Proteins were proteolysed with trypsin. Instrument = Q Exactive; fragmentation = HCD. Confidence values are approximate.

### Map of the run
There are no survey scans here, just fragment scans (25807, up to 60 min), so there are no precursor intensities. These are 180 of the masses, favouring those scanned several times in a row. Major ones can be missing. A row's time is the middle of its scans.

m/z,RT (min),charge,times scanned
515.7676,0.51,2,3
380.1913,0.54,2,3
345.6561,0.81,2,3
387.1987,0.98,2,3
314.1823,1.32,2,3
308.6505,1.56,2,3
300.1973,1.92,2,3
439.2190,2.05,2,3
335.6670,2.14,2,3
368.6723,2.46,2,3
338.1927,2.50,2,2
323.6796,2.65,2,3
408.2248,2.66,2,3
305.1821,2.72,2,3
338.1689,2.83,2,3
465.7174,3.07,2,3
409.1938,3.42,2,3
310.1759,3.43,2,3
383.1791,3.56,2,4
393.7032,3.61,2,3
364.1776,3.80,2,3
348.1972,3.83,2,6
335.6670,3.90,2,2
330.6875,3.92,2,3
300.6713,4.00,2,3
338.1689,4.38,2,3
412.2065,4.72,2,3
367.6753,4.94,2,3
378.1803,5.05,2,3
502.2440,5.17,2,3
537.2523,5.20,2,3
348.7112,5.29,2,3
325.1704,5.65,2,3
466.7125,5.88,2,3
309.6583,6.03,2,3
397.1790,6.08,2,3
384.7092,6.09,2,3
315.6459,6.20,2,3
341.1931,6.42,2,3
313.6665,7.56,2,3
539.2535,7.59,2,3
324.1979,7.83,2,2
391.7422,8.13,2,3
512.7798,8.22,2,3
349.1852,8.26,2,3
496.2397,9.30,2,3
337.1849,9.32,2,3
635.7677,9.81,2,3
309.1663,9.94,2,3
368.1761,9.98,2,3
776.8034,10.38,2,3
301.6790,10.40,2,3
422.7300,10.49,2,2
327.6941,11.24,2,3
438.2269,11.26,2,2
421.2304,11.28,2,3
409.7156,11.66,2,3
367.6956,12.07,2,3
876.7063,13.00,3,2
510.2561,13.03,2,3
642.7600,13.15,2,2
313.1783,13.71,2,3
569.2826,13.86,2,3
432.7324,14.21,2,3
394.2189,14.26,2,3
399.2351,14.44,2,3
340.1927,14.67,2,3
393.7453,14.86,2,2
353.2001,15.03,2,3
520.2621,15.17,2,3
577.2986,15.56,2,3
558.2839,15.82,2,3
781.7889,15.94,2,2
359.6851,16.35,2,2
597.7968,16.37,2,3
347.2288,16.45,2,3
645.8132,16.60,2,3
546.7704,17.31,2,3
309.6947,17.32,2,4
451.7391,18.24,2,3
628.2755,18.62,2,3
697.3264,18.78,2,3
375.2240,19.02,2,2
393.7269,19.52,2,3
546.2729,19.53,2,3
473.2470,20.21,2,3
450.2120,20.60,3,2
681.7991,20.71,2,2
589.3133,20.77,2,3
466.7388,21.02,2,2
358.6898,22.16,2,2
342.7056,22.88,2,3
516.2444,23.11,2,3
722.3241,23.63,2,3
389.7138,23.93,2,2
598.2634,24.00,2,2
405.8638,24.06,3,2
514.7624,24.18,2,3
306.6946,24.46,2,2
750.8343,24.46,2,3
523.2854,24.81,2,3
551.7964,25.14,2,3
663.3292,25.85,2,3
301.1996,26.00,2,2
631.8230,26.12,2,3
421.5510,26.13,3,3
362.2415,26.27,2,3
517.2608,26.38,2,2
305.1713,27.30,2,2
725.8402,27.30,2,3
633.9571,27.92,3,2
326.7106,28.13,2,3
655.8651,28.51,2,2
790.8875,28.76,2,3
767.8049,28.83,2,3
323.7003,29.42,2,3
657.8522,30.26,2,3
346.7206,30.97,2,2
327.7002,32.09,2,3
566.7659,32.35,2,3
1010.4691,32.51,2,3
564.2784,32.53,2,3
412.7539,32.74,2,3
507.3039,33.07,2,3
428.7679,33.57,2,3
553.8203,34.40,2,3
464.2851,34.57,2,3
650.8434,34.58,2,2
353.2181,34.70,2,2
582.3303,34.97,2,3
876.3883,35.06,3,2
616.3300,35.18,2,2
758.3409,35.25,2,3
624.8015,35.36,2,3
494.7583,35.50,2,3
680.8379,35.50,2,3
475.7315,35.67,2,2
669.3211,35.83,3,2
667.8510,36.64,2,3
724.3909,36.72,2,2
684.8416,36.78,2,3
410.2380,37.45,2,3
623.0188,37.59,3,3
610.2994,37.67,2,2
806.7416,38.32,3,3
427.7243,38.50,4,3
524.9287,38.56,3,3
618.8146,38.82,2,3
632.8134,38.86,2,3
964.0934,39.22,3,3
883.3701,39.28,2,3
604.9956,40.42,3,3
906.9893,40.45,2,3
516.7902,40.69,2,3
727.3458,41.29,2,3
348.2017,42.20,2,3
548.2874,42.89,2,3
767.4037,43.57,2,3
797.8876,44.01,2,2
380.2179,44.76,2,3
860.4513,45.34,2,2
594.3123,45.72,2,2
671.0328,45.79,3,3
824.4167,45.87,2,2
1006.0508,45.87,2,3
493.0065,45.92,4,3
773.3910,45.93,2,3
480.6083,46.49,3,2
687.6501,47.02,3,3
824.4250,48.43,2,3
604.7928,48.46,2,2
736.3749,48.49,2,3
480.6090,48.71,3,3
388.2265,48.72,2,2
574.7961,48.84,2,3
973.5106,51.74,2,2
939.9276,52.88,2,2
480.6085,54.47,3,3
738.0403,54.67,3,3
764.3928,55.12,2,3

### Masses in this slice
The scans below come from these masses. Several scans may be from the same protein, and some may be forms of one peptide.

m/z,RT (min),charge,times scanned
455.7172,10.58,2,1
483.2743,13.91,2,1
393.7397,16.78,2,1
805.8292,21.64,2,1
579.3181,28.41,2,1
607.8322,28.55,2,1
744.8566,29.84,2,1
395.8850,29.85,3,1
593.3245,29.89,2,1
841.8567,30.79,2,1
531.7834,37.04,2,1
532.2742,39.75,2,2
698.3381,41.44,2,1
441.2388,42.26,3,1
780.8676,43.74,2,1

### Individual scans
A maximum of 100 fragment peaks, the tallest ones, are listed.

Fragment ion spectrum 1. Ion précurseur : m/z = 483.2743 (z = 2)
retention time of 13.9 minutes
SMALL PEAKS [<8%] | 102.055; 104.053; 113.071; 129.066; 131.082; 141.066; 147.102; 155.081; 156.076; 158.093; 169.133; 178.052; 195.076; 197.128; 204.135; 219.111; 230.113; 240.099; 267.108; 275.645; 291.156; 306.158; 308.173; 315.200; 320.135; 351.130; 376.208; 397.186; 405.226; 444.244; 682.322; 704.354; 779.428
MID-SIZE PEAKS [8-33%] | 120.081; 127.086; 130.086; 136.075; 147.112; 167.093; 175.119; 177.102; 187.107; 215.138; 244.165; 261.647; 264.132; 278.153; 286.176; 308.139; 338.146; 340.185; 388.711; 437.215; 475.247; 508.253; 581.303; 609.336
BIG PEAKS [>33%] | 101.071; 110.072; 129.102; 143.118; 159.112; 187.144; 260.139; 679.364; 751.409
First choice: TLAVHEAPK (99%)
Marked peaks:
| m/z | ion |
|---|---|
| 147.112 | y1 |
| 244.165 | y2 |
| 315.200 | y3 |
| 444.244 | y4 |
| 581.303 | y5 |
| 291.156 | y5++ |
| 751.409 | y7 |
| 376.208 | y7++ |
| 215.138 | b2 |
| 286.176 | b3 |
| 129.102 | y1-H2O |
| 130.086 | y1-NH3 |
| 197.128 | b2-H2O |
| 187.144 | a2 |
| 308.173 | int. AVH |
| 320.135 | int. HEA-H2O |
| 338.146 | int. HEA |
| 437.215 | int. AVHE |
| 102.055 | Imm-E |
| 110.072 | Imm-H |

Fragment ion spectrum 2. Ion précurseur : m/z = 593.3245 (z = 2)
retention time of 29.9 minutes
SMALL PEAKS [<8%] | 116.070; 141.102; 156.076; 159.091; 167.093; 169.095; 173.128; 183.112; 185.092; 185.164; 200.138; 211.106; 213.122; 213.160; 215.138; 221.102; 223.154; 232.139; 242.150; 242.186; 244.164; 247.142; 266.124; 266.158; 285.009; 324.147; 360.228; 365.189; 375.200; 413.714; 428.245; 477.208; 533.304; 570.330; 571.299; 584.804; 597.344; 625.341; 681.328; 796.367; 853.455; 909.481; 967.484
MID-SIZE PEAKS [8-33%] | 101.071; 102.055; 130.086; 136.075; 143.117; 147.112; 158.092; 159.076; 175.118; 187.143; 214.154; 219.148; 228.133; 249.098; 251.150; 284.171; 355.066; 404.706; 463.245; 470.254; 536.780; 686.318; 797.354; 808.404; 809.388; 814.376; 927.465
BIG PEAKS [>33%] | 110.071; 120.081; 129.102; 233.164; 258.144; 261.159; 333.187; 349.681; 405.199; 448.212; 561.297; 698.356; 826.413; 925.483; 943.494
First choice: IFVQHIDTGR (99%)
Marked peaks:
| m/z | ion |
|---|---|
| 175.118 | y1 |
| 232.139 | y2 |
| 333.187 | y3 |
| 448.212 | y4 |
| 561.297 | y5 |
| 698.356 | y6 |
| 349.681 | y6++ |
| 826.413 | y7 |
| 413.714 | y7++ |
| 925.483 | y8 |
| 463.245 | y8++ |
| 536.780 | y9++ |
| 261.159 | b2 |
| 360.228 | b3 |
| 625.341 | b5 |
| 853.455 | b7 |
| 158.092 | y1-NH3 |
| 681.328 | y6-NH3 |
| 808.404 | y7-H2O |
| 809.388 | y7-NH3 |
| 404.706 | y7-H2O++ |
| 405.199 | y7-NH3++ |
| 233.164 | a2 |
| 597.344 | a5 |
| 584.804 | precursor-NH3++ |
| 200.138 | int. VQ-CO |
| 219.148 | int. FV-CO |
| 223.154 | int. HI-CO |
| 228.133 | int. VQ |
| 247.142 | int. FV |
| 251.150 | int. HI |
| 266.124 | int. QH |
| 375.200 | int. FVQ |
| 101.071 | Imm-Q |
| 110.071 | Imm-H |
| 120.081 | Imm-F |
Looks chimeric with: TGVIQDTWHK/2 at m/z 592.81, with y1 147.112, b2 159.076, b3 258.144, y2 284.171, y4 571.299, y5 686.318, y7 927.465

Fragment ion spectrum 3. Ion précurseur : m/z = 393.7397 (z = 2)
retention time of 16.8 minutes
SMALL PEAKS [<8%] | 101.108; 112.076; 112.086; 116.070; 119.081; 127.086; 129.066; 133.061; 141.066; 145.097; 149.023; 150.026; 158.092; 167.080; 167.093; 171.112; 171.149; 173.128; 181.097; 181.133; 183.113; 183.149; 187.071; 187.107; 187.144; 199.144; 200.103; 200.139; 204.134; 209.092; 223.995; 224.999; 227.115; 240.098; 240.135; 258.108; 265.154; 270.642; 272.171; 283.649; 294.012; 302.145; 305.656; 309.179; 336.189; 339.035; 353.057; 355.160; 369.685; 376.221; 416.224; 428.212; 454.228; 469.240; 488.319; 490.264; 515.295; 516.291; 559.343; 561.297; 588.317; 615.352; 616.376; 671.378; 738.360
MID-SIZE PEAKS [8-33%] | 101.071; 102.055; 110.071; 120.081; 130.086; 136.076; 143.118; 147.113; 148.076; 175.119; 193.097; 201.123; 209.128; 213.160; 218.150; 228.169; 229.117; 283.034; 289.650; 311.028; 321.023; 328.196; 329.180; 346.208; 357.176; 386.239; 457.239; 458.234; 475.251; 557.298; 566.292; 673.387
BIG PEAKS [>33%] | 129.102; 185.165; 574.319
First choice: LVVEQAK (99%)
Marked peaks:
| m/z | ion |
|---|---|
| 147.113 | y1 |
| 218.150 | y2 |
| 346.208 | y3 |
| 475.251 | y4 |
| 574.319 | y5 |
| 673.387 | y6 |
| 213.160 | b2 |
| 129.102 | y1-H2O |
| 130.086 | y1-NH3 |
| 200.139 | y2-H2O |
| 201.123 | y2-NH3 |
| 329.180 | y3-NH3 |
| 457.239 | y4-H2O |
| 557.298 | y5-NH3 |
| 328.196 | y6-H2O++ |
| 185.165 | a2 |
| 357.176 | int. VEQ |
| 428.212 | int. VEQA |
| 101.071 | Imm-Q |
| 101.108 | Imm-K |
| 102.055 | Imm-E |

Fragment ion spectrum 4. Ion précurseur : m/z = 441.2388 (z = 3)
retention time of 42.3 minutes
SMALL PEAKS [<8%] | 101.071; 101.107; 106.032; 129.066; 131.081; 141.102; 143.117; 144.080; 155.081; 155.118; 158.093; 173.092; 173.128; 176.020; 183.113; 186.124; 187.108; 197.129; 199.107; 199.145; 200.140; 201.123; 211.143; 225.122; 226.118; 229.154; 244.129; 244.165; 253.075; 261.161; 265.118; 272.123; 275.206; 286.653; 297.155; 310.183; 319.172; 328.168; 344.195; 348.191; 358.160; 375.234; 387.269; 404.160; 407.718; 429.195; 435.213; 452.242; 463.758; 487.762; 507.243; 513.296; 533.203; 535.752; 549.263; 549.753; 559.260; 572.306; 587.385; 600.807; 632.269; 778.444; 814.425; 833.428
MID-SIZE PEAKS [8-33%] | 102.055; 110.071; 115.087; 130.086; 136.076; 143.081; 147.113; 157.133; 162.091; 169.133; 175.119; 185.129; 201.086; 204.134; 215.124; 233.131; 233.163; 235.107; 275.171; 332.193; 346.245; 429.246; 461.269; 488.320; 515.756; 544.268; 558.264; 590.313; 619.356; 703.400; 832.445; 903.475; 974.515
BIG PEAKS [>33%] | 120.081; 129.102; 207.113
First choice: SFIAAEIEDAKK (99%)
Marked peaks:
| m/z | ion |
|---|---|
| 147.113 | y1 |
| 275.206 | y2 |
| 346.245 | y3 |
| 461.269 | y4 |
| 590.313 | y5 |
| 703.400 | y6 |
| 832.445 | y7 |
| 903.475 | y8 |
| 452.242 | y8++ |
| 974.515 | y9 |
| 487.762 | y9++ |
| 235.107 | b2 |
| 348.191 | b3 |
| 129.102 | y1-H2O |
| 130.086 | y1-NH3 |
| 572.306 | y5-H2O |
| 286.653 | y5-H2O++ |
| 814.425 | y7-H2O |
| 407.718 | y7-H2O++ |
| 207.113 | a2 |
| 272.123 | int. AAE |
| 358.160 | int. IED |
| 429.195 | int. IEDA |
| 101.107 | Imm-K |
| 102.055 | Imm-E |
| 120.081 | Imm-F |

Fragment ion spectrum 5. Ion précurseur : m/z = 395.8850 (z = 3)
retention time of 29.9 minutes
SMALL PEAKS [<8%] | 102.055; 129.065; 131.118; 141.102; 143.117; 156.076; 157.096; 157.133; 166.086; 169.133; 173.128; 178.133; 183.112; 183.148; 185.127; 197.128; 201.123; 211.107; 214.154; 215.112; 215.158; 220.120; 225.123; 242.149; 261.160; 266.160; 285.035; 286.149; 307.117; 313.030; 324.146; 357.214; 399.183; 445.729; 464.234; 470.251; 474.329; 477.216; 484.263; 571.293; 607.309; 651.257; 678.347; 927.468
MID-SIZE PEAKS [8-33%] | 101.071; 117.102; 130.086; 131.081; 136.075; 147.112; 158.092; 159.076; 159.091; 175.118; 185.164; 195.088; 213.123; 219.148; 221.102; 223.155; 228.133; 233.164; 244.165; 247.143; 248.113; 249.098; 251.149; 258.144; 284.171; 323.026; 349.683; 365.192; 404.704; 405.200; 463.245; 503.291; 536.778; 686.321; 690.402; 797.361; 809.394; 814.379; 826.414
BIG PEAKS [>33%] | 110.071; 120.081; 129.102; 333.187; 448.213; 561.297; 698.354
The same neutral mass as scan 2, in a different charge state and at about the same time. Shared peaks include that scan's y3, y4, y5, y6, y6++, y7, y8++ and y9++.
First choice: IFVQHIDTGR (99%)
Marked peaks:
| m/z | ion |
|---|---|
| 175.118 | y1 |
| 333.187 | y3 |
| 448.213 | y4 |
| 561.297 | y5 |
| 698.354 | y6 |
| 349.683 | y6++ |
| 826.414 | y7 |
| 463.245 | y8++ |
| 536.778 | y9++ |
| 261.160 | b2 |
| 158.092 | y1-NH3 |
| 215.112 | y2-NH3 |
| 809.394 | y7-NH3 |
| 404.704 | y7-H2O++ |
| 405.200 | y7-NH3++ |
| 233.164 | a2 |
| 131.081 | int. TG-CO |
| 159.076 | int. TG |
| 219.148 | int. FV-CO |
| 223.155 | int. HI-CO |
| 228.133 | int. VQ |
| 247.143 | int. FV |
| 251.149 | int. HI |
| 365.192 | int. VQH |
| 101.071 | Imm-Q |
| 110.071 | Imm-H |
| 120.081 | Imm-F |

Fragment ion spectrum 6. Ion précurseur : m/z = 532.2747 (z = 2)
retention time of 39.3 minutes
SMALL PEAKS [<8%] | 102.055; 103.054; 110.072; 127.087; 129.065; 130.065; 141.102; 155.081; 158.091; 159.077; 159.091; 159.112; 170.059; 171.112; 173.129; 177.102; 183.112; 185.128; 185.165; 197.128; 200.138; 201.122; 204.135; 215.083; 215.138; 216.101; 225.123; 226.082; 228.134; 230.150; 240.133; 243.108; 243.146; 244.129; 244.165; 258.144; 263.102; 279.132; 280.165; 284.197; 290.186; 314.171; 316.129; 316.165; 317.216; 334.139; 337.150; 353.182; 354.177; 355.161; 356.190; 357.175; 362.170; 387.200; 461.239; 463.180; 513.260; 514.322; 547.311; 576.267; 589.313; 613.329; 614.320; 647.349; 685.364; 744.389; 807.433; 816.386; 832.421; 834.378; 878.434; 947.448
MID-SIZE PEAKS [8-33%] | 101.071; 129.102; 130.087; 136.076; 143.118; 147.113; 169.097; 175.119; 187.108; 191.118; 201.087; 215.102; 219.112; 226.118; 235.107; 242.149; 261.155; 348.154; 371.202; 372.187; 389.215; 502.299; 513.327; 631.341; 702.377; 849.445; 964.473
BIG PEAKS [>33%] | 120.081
First choice: VDFAQ[Deamidated]LQNK (99%)
Marked peaks:
| m/z | ion |
|---|---|
| 147.113 | y1 |
| 261.155 | y2 |
| 389.215 | y3 |
| 502.299 | y4 |
| 631.341 | y5 |
| 702.377 | y6 |
| 849.445 | y7 |
| 964.473 | y8 |
| 215.102 | b2 |
| 362.170 | b3 |
| 129.102 | y1-H2O |
| 130.087 | y1-NH3 |
| 243.146 | y2-H2O |
| 244.129 | y2-NH3 |
| 371.202 | y3-H2O |
| 372.187 | y3-NH3 |
| 614.320 | y5-NH3 |
| 832.421 | y7-NH3 |
| 947.448 | y8-NH3 |
| 187.108 | a2 |
| 191.118 | int. FA-CO |
| 201.087 | int. AQ[Deamidated] |
| 219.112 | int. FA |
| 235.107 | int. DF-CO |
| 242.149 | int. LQ |
| 243.108 | int. QN |
| 263.102 | int. DF |
| 314.171 | int. AQ[Deamidated]L |
| 334.139 | int. DFA |
| 348.154 | int. FAQ[Deamidated] |
| 356.190 | int. LQN |
| 461.239 | int. FAQ[Deamidated]L |
| 463.180 | int. DFAQ[Deamidated] |
| 101.071 | Imm-Q |
| 120.081 | Imm-F |

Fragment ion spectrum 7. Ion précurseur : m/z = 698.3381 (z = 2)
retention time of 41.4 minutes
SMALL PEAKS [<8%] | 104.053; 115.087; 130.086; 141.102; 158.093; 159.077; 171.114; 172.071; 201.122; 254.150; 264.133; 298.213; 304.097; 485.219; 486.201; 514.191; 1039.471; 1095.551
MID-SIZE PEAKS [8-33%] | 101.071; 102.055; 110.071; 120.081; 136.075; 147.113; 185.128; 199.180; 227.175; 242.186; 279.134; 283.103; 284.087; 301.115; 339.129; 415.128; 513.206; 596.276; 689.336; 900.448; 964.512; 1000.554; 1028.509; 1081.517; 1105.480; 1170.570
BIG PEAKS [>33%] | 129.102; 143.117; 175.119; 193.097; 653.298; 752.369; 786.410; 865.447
First choice: QGDMVLVGSNYGR (99%)
Marked peaks:
| m/z | ion |
|---|---|
| 175.119 | y1 |
| 596.276 | y5 |
| 653.298 | y6 |
| 752.369 | y7 |
| 865.447 | y8 |
| 964.512 | y9 |
| 1095.551 | y10 |
| 301.115 | b3 |
| 283.103 | b3-H2O |
| 284.087 | b3-NH3 |
| 415.128 | b4-NH3 |
| 513.206 | b5-H2O |
| 514.191 | b5-NH3 |
| 101.071 | a1 |
| 158.093 | a2 |
| 689.336 | precursor-H2O++ |
| 304.097 | int. GDM |
| 104.053 | Imm-M |
| 136.075 | Imm-Y |

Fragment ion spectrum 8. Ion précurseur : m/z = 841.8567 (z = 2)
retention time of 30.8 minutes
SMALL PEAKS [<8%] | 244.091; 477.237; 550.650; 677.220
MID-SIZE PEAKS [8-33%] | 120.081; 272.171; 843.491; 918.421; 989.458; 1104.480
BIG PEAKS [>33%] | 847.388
First choice: MGFNEDAAPASDSNTR (90%)
Marked peaks:
| m/z | ion |
|---|---|
| 477.237 | y4 |
| 847.388 | y8 |
| 918.421 | y9 |
| 989.458 | y10 |
| 1104.480 | y11 |
| 677.220 | b6-NH3 |
| 244.091 | int. NE |
| 120.081 | Imm-F |

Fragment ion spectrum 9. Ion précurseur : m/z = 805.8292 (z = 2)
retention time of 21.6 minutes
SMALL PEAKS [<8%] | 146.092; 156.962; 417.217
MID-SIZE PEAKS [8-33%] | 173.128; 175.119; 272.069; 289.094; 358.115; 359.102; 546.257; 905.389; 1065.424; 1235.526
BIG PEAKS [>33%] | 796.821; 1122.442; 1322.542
First choice: QC[Carbamidomethyl]SIGC[Carbamidomethyl]TEEEANGR (99%)
Marked peaks:
| m/z | ion |
|---|---|
| 175.119 | y1 |
| 417.217 | y4 |
| 546.257 | y5 |
| 905.389 | y8 |
| 1065.424 | y9 |
| 1122.442 | y10 |
| 1235.526 | y11 |
| 1322.542 | y12 |
| 289.094 | b2 |
| 272.069 | b2-NH3 |
| 358.115 | b3-H2O |
| 359.102 | b3-NH3 |
| 796.821 | precursor-H2O++ |

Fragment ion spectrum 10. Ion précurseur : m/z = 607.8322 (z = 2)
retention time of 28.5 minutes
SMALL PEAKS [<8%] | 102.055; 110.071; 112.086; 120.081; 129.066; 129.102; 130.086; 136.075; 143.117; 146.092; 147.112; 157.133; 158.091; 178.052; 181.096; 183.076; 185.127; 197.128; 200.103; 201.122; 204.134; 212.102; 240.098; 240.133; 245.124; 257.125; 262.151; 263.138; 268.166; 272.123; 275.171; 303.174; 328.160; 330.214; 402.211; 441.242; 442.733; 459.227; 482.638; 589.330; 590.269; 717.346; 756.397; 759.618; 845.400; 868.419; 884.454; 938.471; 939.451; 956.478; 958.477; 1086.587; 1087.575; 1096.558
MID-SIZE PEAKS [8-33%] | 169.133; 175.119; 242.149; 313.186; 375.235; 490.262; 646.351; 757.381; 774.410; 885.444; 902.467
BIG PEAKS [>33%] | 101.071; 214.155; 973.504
First choice: [Carbamidomethyl]-ALAQQGVDISR (85%); something else (15%)
Marked peaks:
| m/z | ion |
|---|---|
| 175.119 | y1 |
| 262.151 | y2 |
| 375.235 | y3 |
| 490.262 | y4 |
| 589.330 | y5 |
| 646.351 | y6 |
| 774.410 | y7 |
| 902.467 | y8 |
| 973.504 | y9 |
| 1086.587 | y10 |
| 129.066 | b1 |
| 242.149 | b2 |
| 313.186 | b3 |
| 441.242 | b4 |
| 158.091 | y1-NH3 |
| 245.124 | y2-NH3 |
| 756.397 | y7-H2O |
| 757.381 | y7-NH3 |
| 884.454 | y8-H2O |
| 885.444 | y8-NH3 |
| 442.733 | y8-H2O++ |
| 956.478 | y9-NH3 |
| 101.071 | a1 |
| 214.155 | a2 |
| 157.133 | int. LA-CO |
| 185.127 | int. LA |
| 200.103 | int. AQ |
| 201.122 | int. IS |
| 257.125 | int. QQ |
| 272.123 | int. GVD |
| 328.160 | int. AQQ |
| 112.086 | Imm-R-NH3 |

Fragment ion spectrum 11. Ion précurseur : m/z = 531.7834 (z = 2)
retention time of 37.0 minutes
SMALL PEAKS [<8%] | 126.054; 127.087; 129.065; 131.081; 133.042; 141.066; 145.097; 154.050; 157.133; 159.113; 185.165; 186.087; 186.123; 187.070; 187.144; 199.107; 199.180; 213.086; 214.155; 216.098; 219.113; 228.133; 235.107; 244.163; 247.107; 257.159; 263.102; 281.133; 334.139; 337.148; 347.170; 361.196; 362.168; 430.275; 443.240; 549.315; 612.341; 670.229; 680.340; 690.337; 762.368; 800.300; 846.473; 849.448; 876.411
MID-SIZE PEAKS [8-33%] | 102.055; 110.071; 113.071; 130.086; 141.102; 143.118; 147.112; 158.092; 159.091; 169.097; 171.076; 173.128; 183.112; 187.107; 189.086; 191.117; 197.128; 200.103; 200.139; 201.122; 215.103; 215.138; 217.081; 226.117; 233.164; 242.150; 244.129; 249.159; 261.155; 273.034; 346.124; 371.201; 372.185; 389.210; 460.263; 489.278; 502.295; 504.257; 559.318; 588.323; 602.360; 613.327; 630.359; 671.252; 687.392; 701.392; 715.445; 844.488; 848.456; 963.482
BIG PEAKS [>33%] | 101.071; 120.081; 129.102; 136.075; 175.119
Compared with scan 6, this peptide measures about 0.98 Da lighter. Shared peaks include that scan's b2, b3, y1, y2, y3 and y4. Shifted by that mass: scan 6's y5 to 630.359, y6 to 701.392, y7 to 848.456, y8 to 963.482.
First choice: VDFAQLQNK (99%)
Marked peaks:
| m/z | ion |
|---|---|
| 147.112 | y1 |
| 261.155 | y2 |
| 389.210 | y3 |
| 502.295 | y4 |
| 630.359 | y5 |
| 701.392 | y6 |
| 848.456 | y7 |
| 963.482 | y8 |
| 215.103 | b2 |
| 362.168 | b3 |
| 129.102 | y1-H2O |
| 130.086 | y1-NH3 |
| 244.129 | y2-NH3 |
| 371.201 | y3-H2O |
| 372.185 | y3-NH3 |
| 613.327 | y5-NH3 |
| 187.107 | a2 |
| 334.139 | int. DFA |
| 347.170 | int. FAQ |
| 101.071 | Imm-Q |
| 120.081 | Imm-F |

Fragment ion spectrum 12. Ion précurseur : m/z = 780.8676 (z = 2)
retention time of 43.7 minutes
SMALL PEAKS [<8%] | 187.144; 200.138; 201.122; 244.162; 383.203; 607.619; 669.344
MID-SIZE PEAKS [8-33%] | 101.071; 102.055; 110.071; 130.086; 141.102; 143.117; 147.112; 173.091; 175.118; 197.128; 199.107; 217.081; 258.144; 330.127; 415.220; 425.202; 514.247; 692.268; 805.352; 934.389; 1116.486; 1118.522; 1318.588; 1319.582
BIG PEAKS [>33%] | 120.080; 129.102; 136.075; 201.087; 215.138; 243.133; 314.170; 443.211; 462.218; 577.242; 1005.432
First choice: IEAEIAELDDGEEK (99%)
Marked peaks:
| m/z | ion |
|---|---|
| 147.112 | y1 |
| 462.218 | y4 |
| 577.242 | y5 |
| 692.268 | y6 |
| 805.352 | y7 |
| 934.389 | y8 |
| 1005.432 | y9 |
| 1118.522 | y10 |
| 1318.588 | y12 |
| 243.133 | b2 |
| 314.170 | b3 |
| 443.211 | b4 |
| 129.102 | y1-H2O |
| 130.086 | y1-NH3 |
| 258.144 | y2-H2O |
| 425.202 | b4-H2O |
| 215.138 | a2 |
| 173.091 | int. EA-CO |
| 201.087 | int. EA |
| 330.127 | int. EAE |
| 102.055 | Imm-E |

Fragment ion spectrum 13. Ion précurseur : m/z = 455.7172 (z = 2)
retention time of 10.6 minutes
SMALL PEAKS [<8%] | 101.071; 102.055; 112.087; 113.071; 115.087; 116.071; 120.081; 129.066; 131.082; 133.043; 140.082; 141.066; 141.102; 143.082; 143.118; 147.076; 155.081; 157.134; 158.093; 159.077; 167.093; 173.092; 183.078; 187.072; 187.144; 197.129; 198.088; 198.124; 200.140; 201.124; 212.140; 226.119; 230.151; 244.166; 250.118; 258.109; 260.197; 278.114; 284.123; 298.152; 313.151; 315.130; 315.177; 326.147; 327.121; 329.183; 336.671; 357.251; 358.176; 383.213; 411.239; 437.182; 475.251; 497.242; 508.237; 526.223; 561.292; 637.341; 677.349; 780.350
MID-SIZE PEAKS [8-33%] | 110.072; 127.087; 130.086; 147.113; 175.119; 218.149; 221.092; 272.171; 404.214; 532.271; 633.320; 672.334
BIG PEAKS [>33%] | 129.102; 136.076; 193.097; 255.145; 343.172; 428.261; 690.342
First choice: GYGTGAGEAK (99%)
Marked peaks:
| m/z | ion |
|---|---|
| 147.113 | y1 |
| 218.149 | y2 |
| 404.214 | y4 |
| 475.251 | y5 |
| 532.271 | y6 |
| 633.320 | y7 |
| 690.342 | y8 |
| 221.092 | b2 |
| 278.114 | b3 |
| 129.102 | y1-H2O |
| 130.086 | y1-NH3 |
| 200.140 | y2-H2O |
| 201.124 | y2-NH3 |
| 329.183 | y3-H2O |
| 672.334 | y8-H2O |
| 336.671 | y8-H2O++ |
| 193.097 | a2 |
| 250.118 | a3 |
| 101.071 | int. GA-CO |
| 129.066 | int. GA |
| 131.082 | int. GT-CO |
| 141.066 | int. GT-H2O |
| 159.077 | int. GT |
| 187.072 | int. GE |
| 258.109 | int. AGE |
| 315.130 | int. GAGE |
| 102.055 | Imm-E |
| 136.076 | Imm-Y |

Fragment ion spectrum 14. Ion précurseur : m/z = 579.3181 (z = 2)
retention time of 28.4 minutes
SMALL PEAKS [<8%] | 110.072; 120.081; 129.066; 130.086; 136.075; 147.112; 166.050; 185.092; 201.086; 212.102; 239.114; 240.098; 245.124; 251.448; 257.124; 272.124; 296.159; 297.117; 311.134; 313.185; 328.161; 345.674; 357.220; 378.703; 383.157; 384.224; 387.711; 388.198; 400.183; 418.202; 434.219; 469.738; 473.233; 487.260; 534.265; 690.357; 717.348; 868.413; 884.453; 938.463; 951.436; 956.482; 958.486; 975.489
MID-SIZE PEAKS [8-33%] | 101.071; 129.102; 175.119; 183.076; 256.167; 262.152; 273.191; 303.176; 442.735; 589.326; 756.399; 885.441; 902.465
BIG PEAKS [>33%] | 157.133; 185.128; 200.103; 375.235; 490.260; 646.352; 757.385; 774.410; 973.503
Compared with scan 10, this peptide measures about 57.03 Da lighter. The peaks in common include that scan's y2, y3, y4, y5, y6, y7, y8 and y9. Shifted by that mass: scan 10's b4 to 384.224.
First choice: ALAQQGVDISR (99%)
Marked peaks:
| m/z | ion |
|---|---|
| 175.119 | y1 |
| 262.152 | y2 |
| 375.235 | y3 |
| 490.260 | y4 |
| 589.326 | y5 |
| 646.352 | y6 |
| 774.410 | y7 |
| 387.711 | y7++ |
| 902.465 | y8 |
| 973.503 | y9 |
| 487.260 | y9++ |
| 185.128 | b2 |
| 256.167 | b3 |
| 384.224 | b4 |
| 245.124 | y2-NH3 |
| 357.220 | y3-H2O |
| 473.233 | y4-NH3 |
| 756.399 | y7-H2O |
| 757.385 | y7-NH3 |
| 378.703 | y7-H2O++ |
| 884.453 | y8-H2O |
| 885.441 | y8-NH3 |
| 442.735 | y8-H2O++ |
| 956.482 | y9-NH3 |
| 157.133 | a2 |
| 200.103 | int. AQ |
| 257.124 | int. QQ |
| 272.124 | int. GVD |
| 313.185 | int. LAQ |
| 328.161 | int. AQQ |
| 400.183 | int. QGVD |
| 101.071 | Imm-Q |

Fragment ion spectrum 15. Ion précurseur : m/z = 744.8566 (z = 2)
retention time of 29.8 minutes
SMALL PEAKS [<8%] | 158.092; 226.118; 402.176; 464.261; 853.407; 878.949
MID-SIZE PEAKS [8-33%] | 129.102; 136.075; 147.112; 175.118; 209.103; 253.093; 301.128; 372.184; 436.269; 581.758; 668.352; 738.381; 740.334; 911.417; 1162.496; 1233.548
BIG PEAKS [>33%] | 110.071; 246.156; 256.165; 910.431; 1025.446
First choice: AALAHDGLSYEDAR (99%)
Marked peaks:
| m/z | ion |
|---|---|
| 175.118 | y1 |
| 246.156 | y2 |
| 740.334 | y6 |
| 853.407 | y7 |
| 910.431 | y8 |
| 1025.446 | y9 |
| 1162.496 | y10 |
| 581.758 | y10++ |
| 1233.548 | y11 |
| 256.165 | b3 |
| 464.261 | b5 |
| 158.092 | y1-NH3 |
| 436.269 | a5 |
| 209.103 | int. AH |
| 253.093 | int. HD |
| 110.071 | Imm-H |
| 136.075 | Imm-Y |

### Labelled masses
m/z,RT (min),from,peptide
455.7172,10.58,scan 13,GYGTGAGEAK
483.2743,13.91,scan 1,TLAVHEAPK
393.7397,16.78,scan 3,LVVEQAK
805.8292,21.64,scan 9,QC[Carbamidomethyl]SIGC[Carbamidomethyl]TEEEANGR
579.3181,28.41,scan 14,ALAQQGVDISR
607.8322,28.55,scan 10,[Carbamidomethyl]-ALAQQGVDISR
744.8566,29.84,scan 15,AALAHDGLSYEDAR
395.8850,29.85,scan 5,IFVQHIDTGR
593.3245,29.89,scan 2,IFVQHIDTGR
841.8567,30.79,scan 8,MGFNEDAAPASDSNTR
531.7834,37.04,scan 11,VDFAQLQNK
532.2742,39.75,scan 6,VDFAQ[Deamidated]LQNK
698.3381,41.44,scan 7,QGDMVLVGSNYGR
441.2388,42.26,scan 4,SFIAAEIEDAKK
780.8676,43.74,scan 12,IEAEIAELDDGEEK